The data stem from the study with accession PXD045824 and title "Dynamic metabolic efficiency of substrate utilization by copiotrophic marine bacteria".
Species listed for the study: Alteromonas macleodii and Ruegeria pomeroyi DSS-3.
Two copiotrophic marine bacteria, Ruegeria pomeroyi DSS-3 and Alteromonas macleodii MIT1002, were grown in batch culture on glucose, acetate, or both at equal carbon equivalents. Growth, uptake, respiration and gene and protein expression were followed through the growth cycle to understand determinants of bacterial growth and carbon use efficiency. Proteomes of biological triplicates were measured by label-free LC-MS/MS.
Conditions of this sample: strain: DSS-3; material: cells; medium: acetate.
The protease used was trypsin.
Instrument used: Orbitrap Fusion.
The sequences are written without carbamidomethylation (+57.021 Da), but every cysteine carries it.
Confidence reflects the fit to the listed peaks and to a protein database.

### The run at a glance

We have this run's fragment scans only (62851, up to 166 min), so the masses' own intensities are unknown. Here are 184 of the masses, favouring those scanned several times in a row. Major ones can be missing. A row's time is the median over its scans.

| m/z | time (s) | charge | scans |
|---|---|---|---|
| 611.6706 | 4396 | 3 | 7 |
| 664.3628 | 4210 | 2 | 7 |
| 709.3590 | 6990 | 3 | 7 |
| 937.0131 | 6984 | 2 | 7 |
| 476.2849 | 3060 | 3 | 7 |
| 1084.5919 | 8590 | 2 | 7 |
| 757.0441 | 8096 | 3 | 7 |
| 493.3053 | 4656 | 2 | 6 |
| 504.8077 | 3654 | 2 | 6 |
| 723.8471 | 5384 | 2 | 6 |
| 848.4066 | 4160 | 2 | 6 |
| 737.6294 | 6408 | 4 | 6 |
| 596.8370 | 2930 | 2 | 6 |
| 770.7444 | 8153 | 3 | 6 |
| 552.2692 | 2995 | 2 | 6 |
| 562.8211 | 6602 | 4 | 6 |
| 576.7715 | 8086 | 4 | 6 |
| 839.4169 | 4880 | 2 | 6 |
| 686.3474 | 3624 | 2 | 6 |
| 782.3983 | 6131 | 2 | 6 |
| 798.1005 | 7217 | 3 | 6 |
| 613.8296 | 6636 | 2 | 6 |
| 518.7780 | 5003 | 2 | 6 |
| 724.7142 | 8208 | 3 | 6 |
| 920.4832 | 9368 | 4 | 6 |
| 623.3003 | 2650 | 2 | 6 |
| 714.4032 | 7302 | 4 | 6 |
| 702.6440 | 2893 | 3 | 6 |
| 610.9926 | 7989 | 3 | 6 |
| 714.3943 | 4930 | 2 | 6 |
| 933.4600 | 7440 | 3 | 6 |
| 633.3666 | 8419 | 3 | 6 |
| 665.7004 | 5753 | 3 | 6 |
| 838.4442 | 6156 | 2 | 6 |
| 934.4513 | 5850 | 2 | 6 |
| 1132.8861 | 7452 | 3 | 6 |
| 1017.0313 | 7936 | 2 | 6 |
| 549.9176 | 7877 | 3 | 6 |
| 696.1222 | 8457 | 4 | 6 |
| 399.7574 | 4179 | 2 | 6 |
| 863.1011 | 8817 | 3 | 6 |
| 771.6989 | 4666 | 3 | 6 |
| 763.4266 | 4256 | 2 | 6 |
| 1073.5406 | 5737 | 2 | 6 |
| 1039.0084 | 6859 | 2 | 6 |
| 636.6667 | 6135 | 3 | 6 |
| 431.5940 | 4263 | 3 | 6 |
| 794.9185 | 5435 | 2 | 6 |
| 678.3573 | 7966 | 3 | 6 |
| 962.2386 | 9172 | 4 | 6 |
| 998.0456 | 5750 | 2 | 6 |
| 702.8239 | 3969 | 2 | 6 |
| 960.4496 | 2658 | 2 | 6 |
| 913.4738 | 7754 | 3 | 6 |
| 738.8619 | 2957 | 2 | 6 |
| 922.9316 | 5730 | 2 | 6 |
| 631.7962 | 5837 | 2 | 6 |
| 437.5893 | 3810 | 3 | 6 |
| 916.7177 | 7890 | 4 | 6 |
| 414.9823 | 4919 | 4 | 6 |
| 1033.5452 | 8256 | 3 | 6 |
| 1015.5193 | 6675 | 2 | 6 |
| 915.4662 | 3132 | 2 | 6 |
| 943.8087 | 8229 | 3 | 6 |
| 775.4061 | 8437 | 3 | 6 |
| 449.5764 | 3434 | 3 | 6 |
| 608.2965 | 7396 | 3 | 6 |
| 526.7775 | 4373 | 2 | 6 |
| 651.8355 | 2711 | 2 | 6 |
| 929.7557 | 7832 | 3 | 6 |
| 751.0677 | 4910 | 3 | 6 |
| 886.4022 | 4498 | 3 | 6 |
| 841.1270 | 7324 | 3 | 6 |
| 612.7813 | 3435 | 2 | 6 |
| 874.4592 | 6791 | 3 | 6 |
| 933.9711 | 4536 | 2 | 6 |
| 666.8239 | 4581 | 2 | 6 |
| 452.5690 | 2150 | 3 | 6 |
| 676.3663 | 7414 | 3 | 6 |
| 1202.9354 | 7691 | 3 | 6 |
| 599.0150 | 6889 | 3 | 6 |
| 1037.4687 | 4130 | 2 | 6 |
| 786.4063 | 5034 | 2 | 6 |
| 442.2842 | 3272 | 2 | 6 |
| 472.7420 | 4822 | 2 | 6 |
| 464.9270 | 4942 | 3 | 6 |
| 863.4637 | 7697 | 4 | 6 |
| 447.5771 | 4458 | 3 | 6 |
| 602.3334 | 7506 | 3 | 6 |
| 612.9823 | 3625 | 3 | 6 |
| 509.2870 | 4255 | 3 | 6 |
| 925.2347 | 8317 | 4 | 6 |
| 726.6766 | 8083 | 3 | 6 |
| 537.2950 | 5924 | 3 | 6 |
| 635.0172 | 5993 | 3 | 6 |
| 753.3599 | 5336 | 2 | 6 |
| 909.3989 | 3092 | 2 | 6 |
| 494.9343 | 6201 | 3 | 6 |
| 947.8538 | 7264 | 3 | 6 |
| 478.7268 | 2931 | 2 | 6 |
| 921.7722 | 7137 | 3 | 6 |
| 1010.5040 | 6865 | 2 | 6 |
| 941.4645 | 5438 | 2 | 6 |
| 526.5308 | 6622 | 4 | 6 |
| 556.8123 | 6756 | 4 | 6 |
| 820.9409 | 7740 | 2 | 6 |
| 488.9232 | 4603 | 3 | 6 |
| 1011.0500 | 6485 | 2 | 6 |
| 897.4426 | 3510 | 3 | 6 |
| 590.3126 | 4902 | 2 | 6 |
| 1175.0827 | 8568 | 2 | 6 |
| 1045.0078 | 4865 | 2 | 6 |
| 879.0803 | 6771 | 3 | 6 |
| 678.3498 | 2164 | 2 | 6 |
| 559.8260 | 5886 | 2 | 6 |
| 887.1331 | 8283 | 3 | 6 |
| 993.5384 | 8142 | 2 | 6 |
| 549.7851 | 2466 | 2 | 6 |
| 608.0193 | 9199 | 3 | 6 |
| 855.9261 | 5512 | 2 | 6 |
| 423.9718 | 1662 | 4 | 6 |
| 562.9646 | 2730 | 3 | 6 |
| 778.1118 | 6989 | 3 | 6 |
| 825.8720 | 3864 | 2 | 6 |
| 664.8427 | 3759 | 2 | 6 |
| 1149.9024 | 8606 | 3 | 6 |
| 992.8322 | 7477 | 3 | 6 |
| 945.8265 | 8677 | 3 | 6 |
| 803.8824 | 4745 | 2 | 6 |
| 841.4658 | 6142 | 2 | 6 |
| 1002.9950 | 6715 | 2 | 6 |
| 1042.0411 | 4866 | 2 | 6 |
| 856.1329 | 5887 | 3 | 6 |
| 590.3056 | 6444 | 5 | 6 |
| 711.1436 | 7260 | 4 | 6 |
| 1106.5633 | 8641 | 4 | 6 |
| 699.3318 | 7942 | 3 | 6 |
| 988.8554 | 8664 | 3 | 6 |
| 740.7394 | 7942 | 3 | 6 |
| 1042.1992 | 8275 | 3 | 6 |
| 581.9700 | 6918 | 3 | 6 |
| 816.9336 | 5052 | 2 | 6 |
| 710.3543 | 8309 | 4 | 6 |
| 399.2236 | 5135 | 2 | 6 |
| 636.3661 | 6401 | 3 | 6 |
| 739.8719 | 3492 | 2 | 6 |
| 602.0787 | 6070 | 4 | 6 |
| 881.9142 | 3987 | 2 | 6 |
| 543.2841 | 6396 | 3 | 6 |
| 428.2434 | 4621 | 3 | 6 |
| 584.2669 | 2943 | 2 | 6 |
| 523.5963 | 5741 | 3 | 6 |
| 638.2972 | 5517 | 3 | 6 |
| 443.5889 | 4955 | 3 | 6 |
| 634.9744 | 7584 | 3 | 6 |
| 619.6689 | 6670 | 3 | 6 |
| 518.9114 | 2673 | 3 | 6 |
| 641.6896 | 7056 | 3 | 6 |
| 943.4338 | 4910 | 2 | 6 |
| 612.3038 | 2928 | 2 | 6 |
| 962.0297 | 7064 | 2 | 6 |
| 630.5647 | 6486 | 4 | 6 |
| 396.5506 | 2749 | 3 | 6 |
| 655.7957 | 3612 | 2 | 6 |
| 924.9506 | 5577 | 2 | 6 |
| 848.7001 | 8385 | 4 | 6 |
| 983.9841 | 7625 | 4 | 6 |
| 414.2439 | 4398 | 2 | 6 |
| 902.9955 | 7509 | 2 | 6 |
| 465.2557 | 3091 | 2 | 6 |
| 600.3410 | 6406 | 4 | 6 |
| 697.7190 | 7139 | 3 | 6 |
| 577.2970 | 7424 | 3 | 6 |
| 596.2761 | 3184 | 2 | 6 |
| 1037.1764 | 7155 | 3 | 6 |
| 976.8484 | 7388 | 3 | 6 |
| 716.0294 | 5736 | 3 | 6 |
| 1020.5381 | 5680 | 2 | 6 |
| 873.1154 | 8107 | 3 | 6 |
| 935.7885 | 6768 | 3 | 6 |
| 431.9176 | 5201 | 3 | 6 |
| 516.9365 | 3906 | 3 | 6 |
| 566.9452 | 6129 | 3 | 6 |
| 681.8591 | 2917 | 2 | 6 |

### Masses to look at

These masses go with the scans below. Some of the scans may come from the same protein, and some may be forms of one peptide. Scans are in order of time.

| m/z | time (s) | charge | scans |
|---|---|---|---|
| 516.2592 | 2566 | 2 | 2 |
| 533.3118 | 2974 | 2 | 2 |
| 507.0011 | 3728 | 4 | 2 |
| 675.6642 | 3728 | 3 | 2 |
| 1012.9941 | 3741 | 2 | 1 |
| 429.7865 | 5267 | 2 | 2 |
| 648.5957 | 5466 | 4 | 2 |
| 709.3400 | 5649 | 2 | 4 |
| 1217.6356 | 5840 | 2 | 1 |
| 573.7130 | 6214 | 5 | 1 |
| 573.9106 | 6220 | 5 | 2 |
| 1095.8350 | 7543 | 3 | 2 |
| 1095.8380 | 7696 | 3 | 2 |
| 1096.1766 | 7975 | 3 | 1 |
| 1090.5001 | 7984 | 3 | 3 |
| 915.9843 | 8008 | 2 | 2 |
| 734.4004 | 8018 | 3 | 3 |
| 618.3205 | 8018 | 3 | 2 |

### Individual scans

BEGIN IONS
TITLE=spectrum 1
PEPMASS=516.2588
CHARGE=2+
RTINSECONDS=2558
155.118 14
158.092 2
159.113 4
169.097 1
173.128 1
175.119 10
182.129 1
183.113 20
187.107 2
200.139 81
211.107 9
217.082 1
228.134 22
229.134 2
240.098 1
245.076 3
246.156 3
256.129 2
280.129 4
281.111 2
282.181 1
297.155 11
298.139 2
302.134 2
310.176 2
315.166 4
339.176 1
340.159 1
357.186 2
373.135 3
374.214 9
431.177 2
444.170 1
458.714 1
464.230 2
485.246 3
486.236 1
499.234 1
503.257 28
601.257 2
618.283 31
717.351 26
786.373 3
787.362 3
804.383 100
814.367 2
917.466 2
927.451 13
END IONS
Labelled peaks: 175.119 y1 | 246.156 y2 | 374.214 y3 | 503.257 y4 | 618.283 y5 | 717.351 y6 | 804.383 y7 | 917.466 y8 | 228.134 b2 | 315.166 b3 | 158.092 y1-NH3 | 357.186 y3-NH3 | 485.246 y4-H2O | 601.257 y5-NH3 | 787.362 y7-NH3 | 211.107 b2-NH3 | 297.155 b3-H2O | 298.139 b3-NH3 | 200.139 a2 | 159.113 SV-CO internal | 169.097 SV-H2O internal | 187.107 SV internal | 217.082 DE-CO internal | 245.076 DE internal | 302.134 SVD internal | 373.135 DEQ internal | 431.177 SVDE internal | 444.170 DEQA internal
Peptide: NLSVDEQAR
How sure: 99%
Next best: none in contention

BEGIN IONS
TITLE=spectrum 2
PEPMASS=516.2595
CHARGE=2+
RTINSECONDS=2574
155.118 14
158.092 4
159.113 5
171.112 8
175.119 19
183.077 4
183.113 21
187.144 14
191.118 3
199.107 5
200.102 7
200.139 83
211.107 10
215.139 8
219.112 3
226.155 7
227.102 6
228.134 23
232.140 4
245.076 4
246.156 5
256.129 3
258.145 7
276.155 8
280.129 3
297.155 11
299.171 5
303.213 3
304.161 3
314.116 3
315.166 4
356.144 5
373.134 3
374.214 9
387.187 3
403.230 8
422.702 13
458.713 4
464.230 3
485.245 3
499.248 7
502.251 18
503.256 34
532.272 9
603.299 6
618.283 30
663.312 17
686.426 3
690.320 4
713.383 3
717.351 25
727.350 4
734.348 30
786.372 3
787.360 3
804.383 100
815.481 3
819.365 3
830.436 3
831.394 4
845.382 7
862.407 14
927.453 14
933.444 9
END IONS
Same precursor as scan 1 and at about the same time. Recurring here: that scan's b3, y1, y2, y3, y4, y5, y6 and y7.
Labelled peaks: 175.119 y1 | 246.156 y2 | 374.214 y3 | 503.256 y4 | 618.283 y5 | 717.351 y6 | 804.383 y7 | 228.134 b2 | 315.166 b3 | 158.092 y1-NH3 | 485.245 y4-H2O | 787.360 y7-NH3 | 211.107 b2-NH3 | 297.155 b3-H2O | 200.139 a2 | 200.102 QA internal | 245.076 DE internal | 373.134 DEQ internal
Peptide: NLSVDEQAR
How sure: 99%
Next best: none in contention
Probably co-isolated: ITPKGESPMTPEEK (3+), giving 215.139 b2 | 276.155 y2 | 502.251 y4 | 603.299 y5 | 713.383 b7 | 831.394 y7

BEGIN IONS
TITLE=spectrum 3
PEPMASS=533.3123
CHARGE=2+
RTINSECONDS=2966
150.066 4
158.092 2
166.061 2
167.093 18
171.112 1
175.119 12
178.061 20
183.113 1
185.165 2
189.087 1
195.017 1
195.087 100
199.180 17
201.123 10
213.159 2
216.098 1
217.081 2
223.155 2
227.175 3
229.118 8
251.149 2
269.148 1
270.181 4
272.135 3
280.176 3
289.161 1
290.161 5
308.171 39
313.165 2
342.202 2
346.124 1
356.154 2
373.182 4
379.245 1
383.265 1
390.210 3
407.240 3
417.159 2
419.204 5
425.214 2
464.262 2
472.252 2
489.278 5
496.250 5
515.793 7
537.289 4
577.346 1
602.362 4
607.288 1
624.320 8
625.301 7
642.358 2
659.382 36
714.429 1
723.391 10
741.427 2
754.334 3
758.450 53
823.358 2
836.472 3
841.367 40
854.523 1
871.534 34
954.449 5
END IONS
Labelled peaks: 175.119 y1 | 289.161 y2 | 390.210 y3 | 489.278 y4 | 602.362 y5 | 659.382 y6 | 758.450 y7 | 871.534 y8 | 195.087 b2 | 308.171 b3 | 407.240 b4 | 464.262 b5 | 577.346 b6 | 158.092 y1-NH3 | 272.135 y2-NH3 | 373.182 y3-NH3 | 472.252 y4-NH3 | 642.358 y6-NH3 | 741.427 y7-NH3 | 290.161 b3-H2O | 167.093 a2 | 280.176 a3 | 379.245 a4 | 171.112 GI internal | 183.113 VT-H2O internal | 185.165 IV-CO internal | 201.123 VT internal | 213.159 IV internal | 216.098 TN internal | 223.155 HI-CO internal | 251.149 HI internal | 270.181 IVG internal | 383.265 IVGI internal
Peptide: GHIVGIVTNR
How sure: 99%
Next best: none in contention
Probably co-isolated: IISEEAYSR (2+), giving 227.175 b2 | 425.214 y3 | 496.250 y4 | 754.334 y6 | 841.367 y7 | 954.449 y8

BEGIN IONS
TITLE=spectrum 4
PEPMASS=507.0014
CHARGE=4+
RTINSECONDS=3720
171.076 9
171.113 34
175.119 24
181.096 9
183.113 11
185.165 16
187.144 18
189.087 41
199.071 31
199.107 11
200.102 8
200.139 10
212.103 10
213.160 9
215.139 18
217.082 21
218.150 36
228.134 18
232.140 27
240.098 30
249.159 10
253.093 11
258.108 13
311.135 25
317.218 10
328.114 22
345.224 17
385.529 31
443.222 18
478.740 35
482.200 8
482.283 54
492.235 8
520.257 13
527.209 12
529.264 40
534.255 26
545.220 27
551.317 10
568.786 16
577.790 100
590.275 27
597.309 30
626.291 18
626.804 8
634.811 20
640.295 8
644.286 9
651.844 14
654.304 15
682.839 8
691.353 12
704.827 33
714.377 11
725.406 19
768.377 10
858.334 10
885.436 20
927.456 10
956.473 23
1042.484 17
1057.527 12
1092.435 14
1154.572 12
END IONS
Labelled peaks: 175.119 y1 | 232.140 y2 | 345.224 y3 | 482.283 y4 | 597.309 y5 | 725.406 y6 | 885.436 y7 | 443.222 y7++ | 956.473 y8 | 478.740 y8++ | 1057.527 y9 | 529.264 y9++ | 1154.572 y10 | 577.790 y10++ | 385.529 y10+++ | 634.811 y11++ | 691.353 y12++ | 217.082 b2 | 545.220 b5 | 644.286 b6 | 520.257 y9-H2O++ | 568.786 y10-H2O++ | 682.839 y12-NH3++ | 199.071 b2-H2O | 328.114 b3-H2O | 527.209 b5-H2O | 189.087 a2 | 171.113 AV internal | 181.096 PT-H2O internal | 185.165 VL-CO internal | 199.107 PT internal | 200.102 QA internal | 200.139 LN-CO internal | 212.103 NP internal | 213.160 VL internal | 228.134 LN internal | 240.098 EQ-H2O internal | 253.093 DH internal | 258.108 EQ internal
Peptide: DTEQAVLNPTACKDHLGR
How sure: 99%
Next best: none in contention
Probably co-isolated: ITGAHDFNDYAVAK (3+), giving 215.139 b2 | 218.150 y2 | 317.218 y3 | 551.317 y5 | 927.456 y8 | 1042.484 y9

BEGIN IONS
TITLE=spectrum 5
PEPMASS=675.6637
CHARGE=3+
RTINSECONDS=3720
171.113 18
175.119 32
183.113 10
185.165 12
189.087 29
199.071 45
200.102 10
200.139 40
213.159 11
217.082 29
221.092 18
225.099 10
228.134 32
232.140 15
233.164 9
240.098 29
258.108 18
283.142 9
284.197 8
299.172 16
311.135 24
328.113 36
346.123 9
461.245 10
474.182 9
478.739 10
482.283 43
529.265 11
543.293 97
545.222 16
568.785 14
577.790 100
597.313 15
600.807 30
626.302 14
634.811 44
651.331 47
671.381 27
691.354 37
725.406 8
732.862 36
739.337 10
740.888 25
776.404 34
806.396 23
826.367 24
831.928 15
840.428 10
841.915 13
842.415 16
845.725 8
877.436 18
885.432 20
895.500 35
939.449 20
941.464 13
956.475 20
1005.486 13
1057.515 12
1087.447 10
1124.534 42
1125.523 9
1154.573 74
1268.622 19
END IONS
Same neutral mass as scan 4, at another charge and at about the same time. Shared peaks include scan 4's y8, y8++, y9, y9++, y10, y10++, y11++ and y12++.
Labelled peaks: 175.119 y1 | 232.140 y2 | 482.283 y4 | 597.313 y5 | 725.406 y6 | 885.432 y7 | 956.475 y8 | 478.739 y8++ | 1057.515 y9 | 529.265 y9++ | 1154.573 y10 | 577.790 y10++ | 1268.622 y11 | 634.811 y11++ | 691.354 y12++ | 740.888 y13++ | 776.404 y14++ | 840.428 y15++ | 217.082 b2 | 346.123 b3 | 474.182 b4 | 545.222 b5 | 939.449 y8-NH3 | 568.785 y10-H2O++ | 626.302 y11-NH3++ | 831.928 y15-NH3++ | 199.071 b2-H2O | 328.113 b3-H2O | 189.087 a2 | 171.113 AV internal | 185.165 VL-CO internal | 200.102 QA internal | 200.139 LN-CO internal | 213.159 VL internal | 228.134 LN internal | 240.098 EQ-H2O internal | 258.108 EQ internal | 284.197 AVL internal | 299.172 QAV internal
Peptide: DTEQAVLNPTACKDHLGR
How sure: 99%
Next best: none in contention

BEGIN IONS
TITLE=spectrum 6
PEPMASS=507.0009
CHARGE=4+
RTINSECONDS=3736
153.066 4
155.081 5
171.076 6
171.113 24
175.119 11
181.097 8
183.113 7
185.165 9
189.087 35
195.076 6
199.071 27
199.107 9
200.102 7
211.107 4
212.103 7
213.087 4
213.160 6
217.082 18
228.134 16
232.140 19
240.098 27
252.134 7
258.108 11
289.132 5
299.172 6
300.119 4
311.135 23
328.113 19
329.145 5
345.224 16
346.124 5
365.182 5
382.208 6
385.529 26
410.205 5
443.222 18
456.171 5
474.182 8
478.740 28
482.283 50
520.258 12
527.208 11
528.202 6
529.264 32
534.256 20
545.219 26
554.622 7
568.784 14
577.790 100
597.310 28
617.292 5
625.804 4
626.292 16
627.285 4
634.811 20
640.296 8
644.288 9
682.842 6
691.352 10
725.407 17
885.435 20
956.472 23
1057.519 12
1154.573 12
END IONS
Same precursor as scan 4 and at about the same time. Shared peaks include that scan's y8++, y9, y9++, y10, y10++, y10+++, y11++ and y12++.
Labelled peaks: 175.119 y1 | 232.140 y2 | 345.224 y3 | 482.283 y4 | 597.310 y5 | 725.407 y6 | 885.435 y7 | 443.222 y7++ | 956.472 y8 | 478.740 y8++ | 1057.519 y9 | 529.264 y9++ | 1154.573 y10 | 577.790 y10++ | 385.529 y10+++ | 634.811 y11++ | 691.352 y12++ | 217.082 b2 | 346.124 b3 | 474.182 b4 | 545.219 b5 | 644.288 b6 | 520.258 y9-H2O++ | 568.784 y10-H2O++ | 625.804 y11-H2O++ | 626.292 y11-NH3++ | 682.842 y12-NH3++ | 199.071 b2-H2O | 328.113 b3-H2O | 456.171 b4-H2O | 527.208 b5-H2O | 189.087 a2 | 171.113 AV internal | 181.097 PT-H2O internal | 185.165 VL-CO internal | 199.107 PT internal | 200.102 QA internal | 212.103 NP internal | 213.160 VL internal | 228.134 LN internal | 240.098 EQ-H2O internal | 258.108 EQ internal | 289.132 CK internal | 299.172 QAV internal | 311.135 EQA-H2O internal | 329.145 EQA internal
Peptide: DTEQAVLNPTACKDHLGR
How sure: 99%
Next best: none in contention

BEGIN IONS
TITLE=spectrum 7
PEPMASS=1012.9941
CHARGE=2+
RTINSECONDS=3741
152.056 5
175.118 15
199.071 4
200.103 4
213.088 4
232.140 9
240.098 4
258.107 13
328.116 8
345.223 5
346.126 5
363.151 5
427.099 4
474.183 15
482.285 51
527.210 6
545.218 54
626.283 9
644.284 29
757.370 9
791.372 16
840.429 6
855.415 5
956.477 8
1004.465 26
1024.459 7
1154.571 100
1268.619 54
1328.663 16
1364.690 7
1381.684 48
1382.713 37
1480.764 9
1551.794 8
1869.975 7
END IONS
The same neutral mass as scan 6, at another charge and at about the same time. Shared peaks include scan 6's b5, b6, y1, y2, y3, y4, y8 and y10.
Labelled peaks: 175.118 y1 | 232.140 y2 | 345.223 y3 | 482.285 y4 | 956.477 y8 | 1154.571 y10 | 1268.619 y11 | 1381.684 y12 | 1480.764 y13 | 1551.794 y14 | 840.429 y15++ | 346.126 b3 | 474.183 b4 | 545.218 b5 | 644.284 b6 | 757.370 b7 | 1364.690 y12-NH3 | 199.071 b2-H2O | 328.116 b3-H2O | 527.210 b5-H2O | 626.283 b6-H2O | 1004.465 parent-NH3++ | 200.103 QA internal | 240.098 EQ-H2O internal | 258.107 EQ internal
Peptide: DTEQAVLNPTACKDHLGR
How sure: 99%
Next best: none in contention

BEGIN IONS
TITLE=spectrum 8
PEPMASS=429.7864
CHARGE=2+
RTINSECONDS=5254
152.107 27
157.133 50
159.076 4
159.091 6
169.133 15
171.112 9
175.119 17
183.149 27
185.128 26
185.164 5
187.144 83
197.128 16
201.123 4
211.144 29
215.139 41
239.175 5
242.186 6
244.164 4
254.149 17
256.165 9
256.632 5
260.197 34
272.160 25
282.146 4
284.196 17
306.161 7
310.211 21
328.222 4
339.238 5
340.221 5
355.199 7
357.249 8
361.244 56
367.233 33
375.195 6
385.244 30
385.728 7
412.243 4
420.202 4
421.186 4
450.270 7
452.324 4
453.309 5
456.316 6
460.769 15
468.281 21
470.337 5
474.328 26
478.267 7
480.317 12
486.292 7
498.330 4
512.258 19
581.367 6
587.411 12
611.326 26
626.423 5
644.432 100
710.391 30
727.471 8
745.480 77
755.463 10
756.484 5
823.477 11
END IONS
Labelled peaks: 260.197 y2 | 361.244 y3 | 474.328 y4 | 587.411 y5 | 644.432 y6 | 745.480 y7 | 215.139 b2 | 272.160 b3 | 385.244 b4 | 498.330 b5 | 242.186 y2-H2O | 456.316 y4-H2O | 626.423 y6-H2O | 727.471 y7-H2O | 197.128 b2-H2O | 254.149 b3-H2O | 367.233 b4-H2O | 480.317 b5-H2O | 581.367 b6-H2O | 187.144 a2 | 244.164 a3 | 357.249 a4 | 470.337 a5 | 159.076 TG internal | 171.112 GL internal | 284.196 GLL internal | 310.211 LLT-H2O internal | 328.222 LLT internal
Peptide: LTGLLTLK
How sure: 99%
Next best: none in contention
Probably co-isolated: ALAIPLVVHAER (3+), giving 175.119 y1 | 185.128 b2 | 256.165 b3 | 512.258 y4 | 611.326 y5 | 710.391 y6 | 823.477 y7

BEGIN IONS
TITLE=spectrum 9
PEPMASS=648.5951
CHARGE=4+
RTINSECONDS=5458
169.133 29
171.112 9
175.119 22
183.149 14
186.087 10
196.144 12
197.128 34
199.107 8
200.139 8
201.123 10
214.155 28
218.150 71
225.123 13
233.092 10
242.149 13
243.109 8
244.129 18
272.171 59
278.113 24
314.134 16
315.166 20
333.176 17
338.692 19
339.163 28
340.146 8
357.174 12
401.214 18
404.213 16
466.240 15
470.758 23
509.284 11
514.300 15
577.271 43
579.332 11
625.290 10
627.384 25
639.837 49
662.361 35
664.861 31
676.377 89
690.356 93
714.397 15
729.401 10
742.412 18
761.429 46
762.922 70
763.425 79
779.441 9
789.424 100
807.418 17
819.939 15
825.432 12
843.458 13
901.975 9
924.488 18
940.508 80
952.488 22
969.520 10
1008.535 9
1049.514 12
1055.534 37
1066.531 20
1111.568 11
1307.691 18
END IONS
Labelled peaks: 218.150 y2 | 333.176 y3 | 404.213 y4 | 664.861 y12++ | 714.397 y13++ | 762.922 y14++ | 819.939 y15++ | 577.271 b5 | 690.356 b6 | 789.424 b7 | 952.488 b8 | 1066.531 b9 | 200.139 y2-H2O | 201.123 y2-NH3 | 315.166 y3-H2O | 662.361 a6 | 761.429 a7 | 924.488 a8 | 763.425 y14++ isotope
Peptide: RFESGIVYNPVTLRPDQTIADAK with an M+1 precursor
How sure: 90%
Next best: none in contention

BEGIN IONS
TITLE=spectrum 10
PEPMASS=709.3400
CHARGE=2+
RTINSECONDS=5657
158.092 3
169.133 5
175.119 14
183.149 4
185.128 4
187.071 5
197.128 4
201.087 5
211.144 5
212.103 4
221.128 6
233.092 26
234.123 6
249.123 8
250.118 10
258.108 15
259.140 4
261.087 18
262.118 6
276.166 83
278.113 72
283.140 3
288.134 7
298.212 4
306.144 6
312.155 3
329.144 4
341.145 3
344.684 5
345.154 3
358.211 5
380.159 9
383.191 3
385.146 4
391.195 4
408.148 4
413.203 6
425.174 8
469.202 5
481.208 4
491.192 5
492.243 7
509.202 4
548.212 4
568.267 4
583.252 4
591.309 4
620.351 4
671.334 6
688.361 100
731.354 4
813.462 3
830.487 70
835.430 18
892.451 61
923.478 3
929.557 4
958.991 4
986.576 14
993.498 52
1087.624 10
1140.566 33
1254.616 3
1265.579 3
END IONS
Labelled peaks: 175.119 y1 | 276.166 y2 | 391.195 y3 | 492.243 y4 | 591.309 y5 | 688.361 y6 | 344.684 y6++ | 835.430 y7 | 892.451 y8 | 993.498 y9 | 1140.566 y10 | 1254.616 y11 | 278.113 b2 | 583.252 b5 | 158.092 y1-NH3 | 259.140 y2-NH3 | 671.334 y6-NH3 | 261.087 b2-NH3 | 509.202 b4-NH3 | 250.118 a2 | 169.133 PV-CO internal | 197.128 PV internal | 221.128 FT-CO internal | 234.123 NF-CO internal | 249.123 FT internal | 262.118 NF internal | 288.134 FTG-H2O internal | 306.144 FTG internal | 413.203 PVTD internal
Peptide: YNFTGFPVTDTR
How sure: 99%
Next best: none in contention

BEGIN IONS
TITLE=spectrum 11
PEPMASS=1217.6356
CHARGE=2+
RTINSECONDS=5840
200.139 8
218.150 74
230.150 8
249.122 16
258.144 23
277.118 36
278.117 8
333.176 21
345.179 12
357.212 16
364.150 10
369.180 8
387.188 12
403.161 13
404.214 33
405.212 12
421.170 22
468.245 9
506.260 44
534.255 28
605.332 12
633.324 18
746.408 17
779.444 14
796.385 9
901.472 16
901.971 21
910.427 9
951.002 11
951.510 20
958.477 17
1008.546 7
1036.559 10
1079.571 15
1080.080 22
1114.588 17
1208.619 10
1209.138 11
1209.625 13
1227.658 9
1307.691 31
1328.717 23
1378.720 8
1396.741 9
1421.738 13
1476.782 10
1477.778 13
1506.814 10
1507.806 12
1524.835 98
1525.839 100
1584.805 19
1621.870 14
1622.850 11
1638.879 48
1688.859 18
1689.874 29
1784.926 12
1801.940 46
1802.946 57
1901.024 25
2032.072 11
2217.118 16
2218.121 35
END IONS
Labelled peaks: 218.150 y2 | 333.176 y3 | 404.214 y4 | 746.408 y7 | 958.477 y9 | 1114.588 y10 | 1227.658 y11 | 1328.717 y12 | 1524.835 y14 | 1638.879 y15 | 1801.940 y16 | 901.472 y16++ | 1901.024 y17 | 951.002 y17++ | 1079.571 y20++ | 277.118 b2 | 364.150 b3 | 421.170 b4 | 534.255 b5 | 633.324 b6 | 796.385 b7 | 910.427 b8 | 1476.782 b13 | 1688.859 b15 | 2217.118 b20 | 200.139 y2-H2O | 387.188 y4-NH3 | 605.332 y11-H2O++ | 1506.814 y14-H2O | 1507.806 y14-NH3 | 1784.926 y16-NH3 | 403.161 b4-H2O | 249.122 a2 | 506.260 a5 | 1208.619 parent-H2O++ | 258.144 SGI internal | 357.212 SGIV internal | 901.971 y16++ isotope | 951.510 y17++ isotope | 1080.080 y20++ isotope | 1477.778 b13 isotope | 1525.839 y14 isotope | 1689.874 b15 isotope | 1802.946 y16 isotope | 2218.121 b20 isotope
Peptide: FESGIVYNPVTLRPDQTIADAK
How sure: 99%
Next best: none in contention

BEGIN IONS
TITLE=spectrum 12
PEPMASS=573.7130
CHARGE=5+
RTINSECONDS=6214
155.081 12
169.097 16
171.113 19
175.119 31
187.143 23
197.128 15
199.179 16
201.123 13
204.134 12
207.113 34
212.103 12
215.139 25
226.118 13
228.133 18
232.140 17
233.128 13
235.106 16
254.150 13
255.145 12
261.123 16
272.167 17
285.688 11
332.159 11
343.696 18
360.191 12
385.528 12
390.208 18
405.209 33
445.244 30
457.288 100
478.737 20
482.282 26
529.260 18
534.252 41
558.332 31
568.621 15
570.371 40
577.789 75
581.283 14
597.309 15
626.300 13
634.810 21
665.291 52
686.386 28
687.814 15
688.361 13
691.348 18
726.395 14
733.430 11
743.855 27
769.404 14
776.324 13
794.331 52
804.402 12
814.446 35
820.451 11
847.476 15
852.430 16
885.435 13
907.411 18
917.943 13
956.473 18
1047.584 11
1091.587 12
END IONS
Relative to scan 4, this peptide measures about 839.55 Da heavier. The peaks in common include scan 4's y7, y8, y8++, y9++, y10++, y10+++, y11++ and y12++.
Labelled peaks: 175.119 y1 | 232.140 y2 | 482.282 y4 | 597.309 y5 | 885.435 y7 | 956.473 y8 | 478.737 y8++ | 529.260 y9++ | 577.789 y10++ | 385.528 y10+++ | 634.810 y11++ | 691.348 y12++ | 215.139 b2 | 233.128 y4-NH3++ | 626.300 y11-NH3++ | 197.128 b2-H2O | 254.150 b3-H2O | 847.476 b16-NH3++ | 187.143 a2
Peptide: LTGLLTLKDTEQAVLNPTACKDHLGR
How sure: 90%
Next best: none in contention
Probably co-isolated: LPAYLQQLEMESNGK (3+), giving 204.134 y2 | 405.209 y4 | 445.244 b4 | 534.252 y5 | 665.291 y6 | 686.386 b6 | 794.331 y7 | 814.446 b7 | 907.411 y8

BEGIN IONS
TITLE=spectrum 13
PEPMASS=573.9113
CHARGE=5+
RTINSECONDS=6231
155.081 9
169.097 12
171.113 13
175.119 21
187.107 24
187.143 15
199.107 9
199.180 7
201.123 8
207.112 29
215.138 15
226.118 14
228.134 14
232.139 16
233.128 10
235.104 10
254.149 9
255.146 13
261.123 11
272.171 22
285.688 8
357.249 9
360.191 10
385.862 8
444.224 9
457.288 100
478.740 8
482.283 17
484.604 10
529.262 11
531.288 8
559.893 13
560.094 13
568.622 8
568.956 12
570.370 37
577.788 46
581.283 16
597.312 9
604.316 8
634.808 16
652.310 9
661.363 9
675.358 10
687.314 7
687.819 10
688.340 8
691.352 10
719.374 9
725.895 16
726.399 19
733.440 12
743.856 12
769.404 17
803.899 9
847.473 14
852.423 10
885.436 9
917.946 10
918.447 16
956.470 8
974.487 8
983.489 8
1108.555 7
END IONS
Labelled peaks: 175.119 y1 | 232.139 y2 | 482.283 y4 | 597.312 y5 | 885.436 y7 | 956.470 y8 | 478.740 y8++ | 529.262 y9++ | 577.788 y10++ | 634.808 y11++ | 691.352 y12++ | 215.138 b2 | 254.149 b3-H2O | 847.473 b16-NH3++ | 187.143 a2
Peptide: LTGLLTLKDTEQAVLNPTACKDHLGR with an M+1 precursor
How sure: 90%
Next best: none in contention

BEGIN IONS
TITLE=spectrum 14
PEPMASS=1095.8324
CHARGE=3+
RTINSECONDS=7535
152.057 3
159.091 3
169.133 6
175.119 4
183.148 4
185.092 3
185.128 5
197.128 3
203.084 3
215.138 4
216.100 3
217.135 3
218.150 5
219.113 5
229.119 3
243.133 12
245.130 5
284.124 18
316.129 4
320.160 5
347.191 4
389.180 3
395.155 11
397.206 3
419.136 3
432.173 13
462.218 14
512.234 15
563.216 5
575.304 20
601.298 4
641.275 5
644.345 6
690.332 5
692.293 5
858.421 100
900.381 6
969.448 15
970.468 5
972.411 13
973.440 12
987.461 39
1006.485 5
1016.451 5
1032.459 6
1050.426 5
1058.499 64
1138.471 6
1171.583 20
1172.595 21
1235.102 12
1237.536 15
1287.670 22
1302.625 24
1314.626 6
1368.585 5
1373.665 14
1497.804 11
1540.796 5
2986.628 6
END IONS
Labelled peaks: 218.150 y2 | 347.191 y3 | 462.218 y4 | 575.304 y5 | 690.332 y6 | 858.421 y8 | 987.461 y9 | 1058.499 y10 | 1171.583 y11 | 1302.625 y12 | 1373.665 y13 | 219.113 b2 | 320.160 b3 | 1138.471 b11 | 1237.536 b12 | 1368.585 b13 | 969.448 y9-H2O | 389.180 b4-H2O | 169.133 PV-CO internal | 185.128 LA internal | 197.128 PV internal | 203.084 AM internal | 216.100 TN internal | 217.135 ML-CO internal | 229.119 DL internal | 245.130 ML internal | 284.124 PAD internal | 397.206 PADL internal | 432.173 TTND internal | 512.234 PADLD internal | 641.275 PADLDE internal | 1172.595 y11 isotope
Peptide: FATSDDM[+15.9949]PVSAVMTTNDLAMLAEPADLDEAK
How sure: 99%
Next best: none in contention

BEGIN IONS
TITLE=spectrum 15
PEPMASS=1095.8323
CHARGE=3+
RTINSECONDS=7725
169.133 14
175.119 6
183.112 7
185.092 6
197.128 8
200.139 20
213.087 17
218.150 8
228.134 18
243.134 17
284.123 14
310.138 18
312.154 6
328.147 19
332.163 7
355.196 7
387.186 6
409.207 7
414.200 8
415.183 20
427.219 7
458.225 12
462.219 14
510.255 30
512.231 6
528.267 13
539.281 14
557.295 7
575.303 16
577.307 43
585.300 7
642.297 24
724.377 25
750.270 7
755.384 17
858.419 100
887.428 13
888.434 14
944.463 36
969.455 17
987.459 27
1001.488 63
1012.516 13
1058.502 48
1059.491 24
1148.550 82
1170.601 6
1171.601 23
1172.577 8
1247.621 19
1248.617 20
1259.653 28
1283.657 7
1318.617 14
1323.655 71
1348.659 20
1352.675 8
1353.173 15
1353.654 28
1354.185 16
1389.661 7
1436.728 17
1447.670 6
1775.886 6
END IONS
The same precursor as scan 14, but 3 min later. A modification may sit on another residue here, which would move the fragments between the two sites. Recurring here: that scan's y2, y4, y5, y8, y9 and y10.
Labelled peaks: 218.150 y2 | 462.219 y4 | 575.303 y5 | 858.419 y8 | 987.459 y9 | 1058.502 y10 | 1318.617 y12 | 1389.661 y13 | 200.139 y2-H2O | 557.295 y5-H2O | 969.455 y9-H2O | 750.270 b7-H2O | 284.123 PAD internal | 332.163 VMT internal | 355.196 PVSA internal | 414.200 NDLA internal | 415.183 ADLD internal | 512.231 PADLD internal
Peptide: FATSDDMPVSAVMTTNDLAM[+15.9949]LAEPADLDEAK
How sure: 90%
Next best: none in contention
Probably co-isolated: GTIDAVQSDDDSM[+15.9949]ASPTEVTVFGGYFPFASR (3+), giving 175.119 y1 | 387.186 b4 | 458.225 b5 | 577.307 y5 | 724.377 y6 | 944.463 y8 | 1001.488 y9 | 1148.550 y10 | 1247.621 y11 | 1348.659 y12

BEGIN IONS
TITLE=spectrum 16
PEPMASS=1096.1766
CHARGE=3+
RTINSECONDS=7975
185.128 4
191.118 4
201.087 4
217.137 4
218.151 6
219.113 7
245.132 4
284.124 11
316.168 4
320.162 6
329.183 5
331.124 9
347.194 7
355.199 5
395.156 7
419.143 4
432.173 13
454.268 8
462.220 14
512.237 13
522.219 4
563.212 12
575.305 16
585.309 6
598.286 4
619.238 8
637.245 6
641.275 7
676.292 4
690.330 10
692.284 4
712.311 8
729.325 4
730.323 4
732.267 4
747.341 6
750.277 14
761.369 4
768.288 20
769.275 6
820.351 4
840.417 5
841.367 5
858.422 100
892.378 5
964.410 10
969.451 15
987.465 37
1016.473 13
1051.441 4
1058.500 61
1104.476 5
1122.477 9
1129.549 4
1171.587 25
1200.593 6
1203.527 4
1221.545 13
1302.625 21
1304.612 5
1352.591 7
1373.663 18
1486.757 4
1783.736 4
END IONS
Labelled peaks: 218.151 y2 | 347.194 y3 | 462.220 y4 | 575.305 y5 | 690.330 y6 | 761.369 y7 | 858.422 y8 | 987.465 y9 | 1058.500 y10 | 1171.587 y11 | 1302.625 y12 | 1373.663 y13 | 1486.757 y14 | 219.113 b2 | 320.162 b3 | 522.219 b5 | 637.245 b6 | 768.288 b7 | 964.410 b9 | 1051.441 b10 | 1122.477 b11 | 1221.545 b12 | 329.183 y3-H2O | 840.417 y8-H2O | 969.451 y9-H2O | 619.238 b6-H2O | 750.277 b7-H2O | 1104.476 b11-H2O | 1203.527 b12-H2O | 191.118 a2 | 185.128 LA internal | 201.087 AE internal | 217.137 ML-CO internal | 245.132 ML internal | 284.124 PAD internal | 316.168 LAM internal | 331.124 TND internal | 355.199 PVSA internal | 419.143 TSDD internal | 432.173 TTND internal | 454.268 PVSAV internal | 512.237 PADLD internal | 641.275 PADLDE internal
Peptide: FATSDDMPVSAVM[+15.9949]TTNDLAMLAEPADLDEAK with an M+1 precursor
How sure: 85%
Next best: FATSDDMPVSAVM[+15.9949]TTN[+0.9840]DLAMLAEPADLDEAK (5%)

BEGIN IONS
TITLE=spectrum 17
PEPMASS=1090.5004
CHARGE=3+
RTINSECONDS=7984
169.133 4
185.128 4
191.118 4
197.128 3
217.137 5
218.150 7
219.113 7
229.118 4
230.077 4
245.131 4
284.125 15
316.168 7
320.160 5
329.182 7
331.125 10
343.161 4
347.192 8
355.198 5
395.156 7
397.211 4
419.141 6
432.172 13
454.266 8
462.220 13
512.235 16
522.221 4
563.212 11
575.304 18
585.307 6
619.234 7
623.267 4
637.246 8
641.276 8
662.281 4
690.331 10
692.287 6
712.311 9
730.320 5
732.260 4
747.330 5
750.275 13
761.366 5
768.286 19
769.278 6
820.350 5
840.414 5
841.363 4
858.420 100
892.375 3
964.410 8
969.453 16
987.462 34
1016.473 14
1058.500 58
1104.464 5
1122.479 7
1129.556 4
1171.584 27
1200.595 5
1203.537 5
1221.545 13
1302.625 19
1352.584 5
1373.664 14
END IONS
Relative to scan 15, the neutral mass is about 16.00 Da lighter. Shared peaks include scan 15's y2, y4, y5, y8, y9 and y10. Shifted by that mass: scan 15's y12 to 1302.625, y13 to 1373.664.
Labelled peaks: 218.150 y2 | 347.192 y3 | 462.220 y4 | 575.304 y5 | 690.331 y6 | 761.366 y7 | 858.420 y8 | 987.462 y9 | 1058.500 y10 | 1171.584 y11 | 1302.625 y12 | 1373.664 y13 | 219.113 b2 | 320.160 b3 | 522.221 b5 | 637.246 b6 | 768.286 b7 | 964.410 b9 | 1122.479 b11 | 1221.545 b12 | 1352.584 b13 | 329.182 y3-H2O | 840.414 y8-H2O | 969.453 y9-H2O | 1016.473 y19-NH3++ | 619.234 b6-H2O | 750.275 b7-H2O | 1104.464 b11-H2O | 1203.537 b12-H2O | 191.118 a2 | 169.133 PV-CO internal | 185.128 LA internal | 197.128 PV internal | 217.137 ML-CO internal | 229.118 DL internal | 230.077 ND internal | 245.131 ML internal | 284.125 PAD internal | 316.168 LAM internal | 331.125 TND internal | 343.161 NDL internal | 355.198 PVSA internal | 397.211 PADL internal | 419.141 TSDD internal | 432.172 TTND internal | 454.266 PVSAV internal | 512.235 PADLD internal | 585.307 PVSAVM internal | 641.276 PADLDE internal
Peptide: FATSDDMPVSAVMTTNDLAMLAEPADLDEAK
How sure: 99%
Next best: none in contention

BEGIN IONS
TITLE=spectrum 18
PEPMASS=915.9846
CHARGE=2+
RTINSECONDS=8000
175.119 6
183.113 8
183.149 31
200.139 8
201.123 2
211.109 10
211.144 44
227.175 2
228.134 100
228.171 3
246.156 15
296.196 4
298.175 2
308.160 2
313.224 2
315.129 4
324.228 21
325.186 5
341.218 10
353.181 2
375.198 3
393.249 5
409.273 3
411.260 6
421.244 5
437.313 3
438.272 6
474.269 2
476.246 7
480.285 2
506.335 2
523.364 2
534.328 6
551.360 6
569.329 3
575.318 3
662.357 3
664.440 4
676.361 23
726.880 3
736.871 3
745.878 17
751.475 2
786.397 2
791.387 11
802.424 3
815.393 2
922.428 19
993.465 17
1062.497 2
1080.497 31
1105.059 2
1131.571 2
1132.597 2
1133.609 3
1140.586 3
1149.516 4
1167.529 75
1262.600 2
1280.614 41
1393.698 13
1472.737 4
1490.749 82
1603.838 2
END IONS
Labelled peaks: 175.119 y1 | 246.156 y2 | 375.198 y3 | 476.246 y4 | 575.318 y5 | 676.361 y6 | 791.387 y7 | 922.428 y8 | 993.465 y9 | 1080.497 y10 | 1167.529 y11 | 1280.614 y12 | 1393.698 y13 | 1490.749 y14 | 745.878 y14++ | 1603.838 y15 | 802.424 y15++ | 228.134 b2 | 341.218 b3 | 438.272 b4 | 551.360 b5 | 664.440 b6 | 751.475 b7 | 1062.497 y10-H2O | 1149.516 y11-H2O | 1262.600 y12-H2O | 1472.737 y14-H2O | 736.871 y14-H2O++ | 211.109 b2-NH3 | 421.244 b4-NH3 | 534.328 b5-NH3 | 200.139 a2 | 313.224 a3 | 183.113 LS-H2O internal | 183.149 IP-CO internal | 201.123 LS internal | 211.144 IP internal | 227.175 LL internal | 324.228 IPL internal | 325.186 NIP internal | 411.260 PLLS internal | 437.313 IPLL internal | 569.329 PLLSSA internal
Peptide: LNIPLLSSAMDTVTEAR
How sure: 99%
Next best: none in contention

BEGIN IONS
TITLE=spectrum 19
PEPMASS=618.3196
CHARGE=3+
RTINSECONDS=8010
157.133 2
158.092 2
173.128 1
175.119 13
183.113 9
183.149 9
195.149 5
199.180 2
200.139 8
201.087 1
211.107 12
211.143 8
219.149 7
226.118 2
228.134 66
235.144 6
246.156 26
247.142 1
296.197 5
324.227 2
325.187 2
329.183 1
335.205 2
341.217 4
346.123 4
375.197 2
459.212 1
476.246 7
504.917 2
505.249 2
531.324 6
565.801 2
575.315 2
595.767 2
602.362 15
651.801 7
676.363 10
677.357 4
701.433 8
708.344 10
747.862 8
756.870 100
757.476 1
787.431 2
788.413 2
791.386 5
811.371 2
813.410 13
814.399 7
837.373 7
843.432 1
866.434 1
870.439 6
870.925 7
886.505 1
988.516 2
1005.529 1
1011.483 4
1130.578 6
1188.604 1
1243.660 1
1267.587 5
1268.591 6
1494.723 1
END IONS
Compared with scan 18, this peptide measures about 21.98 Da heavier. Recurring here: scan 18's b2, b3, y1, y2, y3, y4, y5 and y6. Moved by the same mass, divided by the ion's charge: that scan's y14++ to 756.870, y15++ to 813.410.
Labelled peaks: 175.119 y1 | 246.156 y2 | 375.197 y3 | 476.246 y4 | 575.315 y5 | 676.363 y6 | 651.801 y12++ | 708.344 y13++ | 756.870 y14++ | 504.917 y14+++ | 813.410 y15++ | 870.439 y16++ | 228.134 b2 | 341.217 b3 | 158.092 y1-NH3 | 1494.723 y14-H2O | 747.862 y14-H2O++ | 211.107 b2-NH3 | 200.139 a2 | 183.149 IP-CO internal | 201.087 EA internal | 211.143 IP internal | 324.227 IPL internal | 325.187 NIP internal | 505.249 y14+++ isotope
Peptide: LNIPLLSSAMDTVTEAR plus a sodium ion in place of a proton (+21.982 Da), site not determined
How sure: 90%
Next best: none in contention

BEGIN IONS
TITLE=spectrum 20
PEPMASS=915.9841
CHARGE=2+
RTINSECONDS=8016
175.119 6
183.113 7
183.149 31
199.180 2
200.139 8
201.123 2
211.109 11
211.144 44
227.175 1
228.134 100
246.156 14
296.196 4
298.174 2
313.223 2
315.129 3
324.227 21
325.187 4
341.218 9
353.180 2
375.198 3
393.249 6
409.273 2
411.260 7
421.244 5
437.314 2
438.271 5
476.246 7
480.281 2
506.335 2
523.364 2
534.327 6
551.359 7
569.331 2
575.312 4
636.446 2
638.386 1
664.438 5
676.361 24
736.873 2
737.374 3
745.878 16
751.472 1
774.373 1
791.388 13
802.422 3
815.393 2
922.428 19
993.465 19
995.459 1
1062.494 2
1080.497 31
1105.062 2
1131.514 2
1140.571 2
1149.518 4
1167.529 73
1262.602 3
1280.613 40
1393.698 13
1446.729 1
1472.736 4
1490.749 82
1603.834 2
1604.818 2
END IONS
Same precursor as scan 18 and at about the same time. The peaks in common include that scan's y10, y11, y12, y13, y14, y14++, y15 and y15++.
Labelled peaks: 175.119 y1 | 246.156 y2 | 375.198 y3 | 476.246 y4 | 575.312 y5 | 676.361 y6 | 791.388 y7 | 922.428 y8 | 993.465 y9 | 1080.497 y10 | 1167.529 y11 | 1280.613 y12 | 1393.698 y13 | 1490.749 y14 | 745.878 y14++ | 1603.834 y15 | 802.422 y15++ | 228.134 b2 | 341.218 b3 | 438.271 b4 | 551.359 b5 | 664.438 b6 | 751.472 b7 | 1062.494 y10-H2O | 1149.518 y11-H2O | 1262.602 y12-H2O | 1472.736 y14-H2O | 736.873 y14-H2O++ | 211.109 b2-NH3 | 421.244 b4-NH3 | 534.327 b5-NH3 | 200.139 a2 | 313.223 a3 | 636.446 a6 | 183.113 LS-H2O internal | 183.149 IP-CO internal | 199.180 LL-CO internal | 201.123 LS internal | 211.144 IP internal | 227.175 LL internal | 324.227 IPL internal | 325.187 NIP internal | 411.260 PLLS internal | 437.314 IPLL internal | 569.331 PLLSSA internal | 737.374 y14-H2O++ isotope
Peptide: LNIPLLSSAMDTVTEAR
How sure: 99%
Next best: none in contention

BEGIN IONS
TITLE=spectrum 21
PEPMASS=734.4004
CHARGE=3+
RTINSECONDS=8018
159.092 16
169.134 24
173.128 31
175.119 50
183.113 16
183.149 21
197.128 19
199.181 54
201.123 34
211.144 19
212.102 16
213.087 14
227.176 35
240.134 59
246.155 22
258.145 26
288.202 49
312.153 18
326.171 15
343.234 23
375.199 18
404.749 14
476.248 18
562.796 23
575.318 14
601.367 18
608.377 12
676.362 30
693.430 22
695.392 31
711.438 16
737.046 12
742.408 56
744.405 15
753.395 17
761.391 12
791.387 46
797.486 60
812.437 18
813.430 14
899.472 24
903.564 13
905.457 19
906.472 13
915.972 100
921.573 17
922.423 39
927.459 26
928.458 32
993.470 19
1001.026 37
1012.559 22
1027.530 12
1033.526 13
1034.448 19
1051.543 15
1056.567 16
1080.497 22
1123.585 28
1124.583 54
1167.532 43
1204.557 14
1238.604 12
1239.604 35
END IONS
Against scan 18, this peptide measures about 370.22 Da heavier. Recurring here: that scan's y4, y5, y6, y7, y8, y9, y10 and y11. Shifted by that mass: that scan's b3 to 711.438 (b6 here), b5 to 921.573 (b8 here).
Labelled peaks: 175.119 y1 | 246.155 y2 | 375.199 y3 | 476.248 y4 | 575.318 y5 | 676.362 y6 | 791.387 y7 | 922.423 y8 | 993.470 y9 | 1080.497 y10 | 1167.532 y11 | 915.972 y17++ | 711.438 b6 | 404.749 b7++ | 921.573 b8 | 693.430 b6-H2O | 903.564 b8-H2O | 343.234 a3
Peptide: EIKLNIPLLSSAMDTVTEAR
How sure: 98%
Next best: none in contention

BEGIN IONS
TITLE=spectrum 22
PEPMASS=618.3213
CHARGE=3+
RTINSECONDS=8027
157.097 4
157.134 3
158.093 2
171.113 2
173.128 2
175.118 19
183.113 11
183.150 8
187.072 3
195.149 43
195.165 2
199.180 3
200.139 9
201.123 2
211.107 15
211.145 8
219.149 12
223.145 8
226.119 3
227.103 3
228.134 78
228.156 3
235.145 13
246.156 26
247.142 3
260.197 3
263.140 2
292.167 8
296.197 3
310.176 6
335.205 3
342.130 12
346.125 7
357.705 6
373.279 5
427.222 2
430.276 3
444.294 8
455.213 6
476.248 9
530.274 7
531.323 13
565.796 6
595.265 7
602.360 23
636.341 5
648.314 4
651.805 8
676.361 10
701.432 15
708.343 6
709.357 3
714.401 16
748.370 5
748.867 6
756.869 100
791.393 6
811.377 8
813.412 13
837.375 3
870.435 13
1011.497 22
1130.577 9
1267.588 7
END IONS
Same precursor as scan 19 and at about the same time. Recurring here: that scan's y2, y4, y6, y12++, y13++, y14++, y15++ and y16++.
Labelled peaks: 175.118 y1 | 246.156 y2 | 476.248 y4 | 676.361 y6 | 595.265 y11++ | 651.805 y12++ | 708.343 y13++ | 756.869 y14++ | 813.412 y15++ | 870.435 y16++ | 228.134 b2 | 158.093 y1-NH3 | 211.107 b2-NH3 | 200.139 a2 | 173.128 LS-CO internal | 183.113 LS-H2O internal | 183.150 IP-CO internal | 201.123 LS internal | 211.145 IP internal
Peptide: LNIPLLSSAMDTVTEAR with a sodium ion in place of a proton (+21.982 Da); the site is not settled
How sure: 90%
Next best: none in contention

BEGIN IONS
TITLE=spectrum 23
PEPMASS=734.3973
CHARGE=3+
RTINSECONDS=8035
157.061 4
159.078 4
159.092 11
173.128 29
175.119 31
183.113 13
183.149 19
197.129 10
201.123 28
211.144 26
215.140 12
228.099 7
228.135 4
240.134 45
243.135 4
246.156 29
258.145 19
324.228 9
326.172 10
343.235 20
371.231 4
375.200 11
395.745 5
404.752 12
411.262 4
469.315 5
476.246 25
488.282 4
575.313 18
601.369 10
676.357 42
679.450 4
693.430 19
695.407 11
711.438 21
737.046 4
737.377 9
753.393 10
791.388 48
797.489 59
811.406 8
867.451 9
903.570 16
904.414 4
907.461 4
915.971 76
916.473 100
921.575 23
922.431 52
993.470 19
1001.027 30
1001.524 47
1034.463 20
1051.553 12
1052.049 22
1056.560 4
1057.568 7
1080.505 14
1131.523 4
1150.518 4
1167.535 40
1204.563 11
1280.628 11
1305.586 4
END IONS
Same precursor as scan 21 and at about the same time. The peaks in common include scan 21's y5, y6, y7, y8, y9, y10, y11 and y17++.
Labelled peaks: 175.119 y1 | 246.156 y2 | 375.200 y3 | 476.246 y4 | 575.313 y5 | 676.357 y6 | 791.388 y7 | 922.431 y8 | 993.470 y9 | 1080.505 y10 | 1167.535 y11 | 1280.628 y12 | 915.971 y17++ | 243.135 b2 | 371.231 b3 | 711.438 b6 | 404.752 b7++ | 921.575 b8 | 904.414 y8-H2O | 1150.518 y11-NH3 | 737.377 y14-NH3++ | 907.461 y17-NH3++ | 693.430 b6-H2O | 395.745 b7-H2O++ | 903.570 b8-H2O | 215.140 a2 | 343.235 a3 | 159.078 SA internal | 173.128 LS-CO internal | 183.113 LS-H2O internal | 183.149 IP-CO internal | 201.123 LS internal | 211.144 IP internal | 228.135 LN internal | 324.228 IPL internal | 411.262 PLLS internal | 469.315 IKLN internal | 916.473 y17++ isotope
Peptide: EIKLNIPLLSSAMDTVTEAR
How sure: 99%
Next best: none in contention

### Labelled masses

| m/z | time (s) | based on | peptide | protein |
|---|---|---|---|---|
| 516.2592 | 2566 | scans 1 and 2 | NLSVDEQAR | guaB |
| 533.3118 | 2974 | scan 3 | GHIVGIVTNR | guaB |
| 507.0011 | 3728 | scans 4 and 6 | DTEQAVLNPTACKDHLGR | guaB |
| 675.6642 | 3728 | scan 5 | DTEQAVLNPTACKDHLGR | guaB |
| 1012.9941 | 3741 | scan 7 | DTEQAVLNPTACKDHLGR | guaB |
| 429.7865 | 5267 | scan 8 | LTGLLTLK | guaB |
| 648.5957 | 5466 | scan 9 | RFESGIVYNPVTLRPDQTIADAK with an M+1 precursor | guaB |
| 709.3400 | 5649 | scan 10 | YNFTGFPVTDTR | guaB |
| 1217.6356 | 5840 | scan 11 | FESGIVYNPVTLRPDQTIADAK | guaB |
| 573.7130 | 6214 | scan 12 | LTGLLTLKDTEQAVLNPTACKDHLGR | guaB |
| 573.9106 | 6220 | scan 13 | LTGLLTLKDTEQAVLNPTACKDHLGR with an M+1 precursor | guaB |
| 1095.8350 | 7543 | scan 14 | FATSDDM[+15.9949]PVSAVMTTNDLAMLAEPADLDEAK | guaB |
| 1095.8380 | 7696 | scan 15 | FATSDDMPVSAVMTTNDLAM[+15.9949]LAEPADLDEAK | guaB |
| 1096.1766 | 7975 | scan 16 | FATSDDMPVSAVM[+15.9949]TTNDLAMLAEPADLDEAK with an M+1 precursor | guaB |
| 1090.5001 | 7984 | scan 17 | FATSDDMPVSAVMTTNDLAMLAEPADLDEAK | guaB |
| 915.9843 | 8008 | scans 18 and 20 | LNIPLLSSAMDTVTEAR | guaB |
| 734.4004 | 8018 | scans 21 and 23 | EIKLNIPLLSSAMDTVTEAR | guaB |
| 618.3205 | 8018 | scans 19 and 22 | LNIPLLSSAMDTVTEAR, carrying a sodium ion in place of a proton (+21.982 Da) at an undetermined site | guaB |

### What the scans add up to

- Scans 1, 2, 3, 4, 5, 6, 7, 8, 9, 10, 11, 12, 13, 14, 15, 16, 17, 18, 19, 20, 21, 22 and 23: 11 peptides of Inosine-5'-monophosphate dehydrogenase (guaB, Q5LRT5). These scans cover residues 35-54, 71-79, 86-108, 114-135, 139-169 and 189-214 of its 482 residues.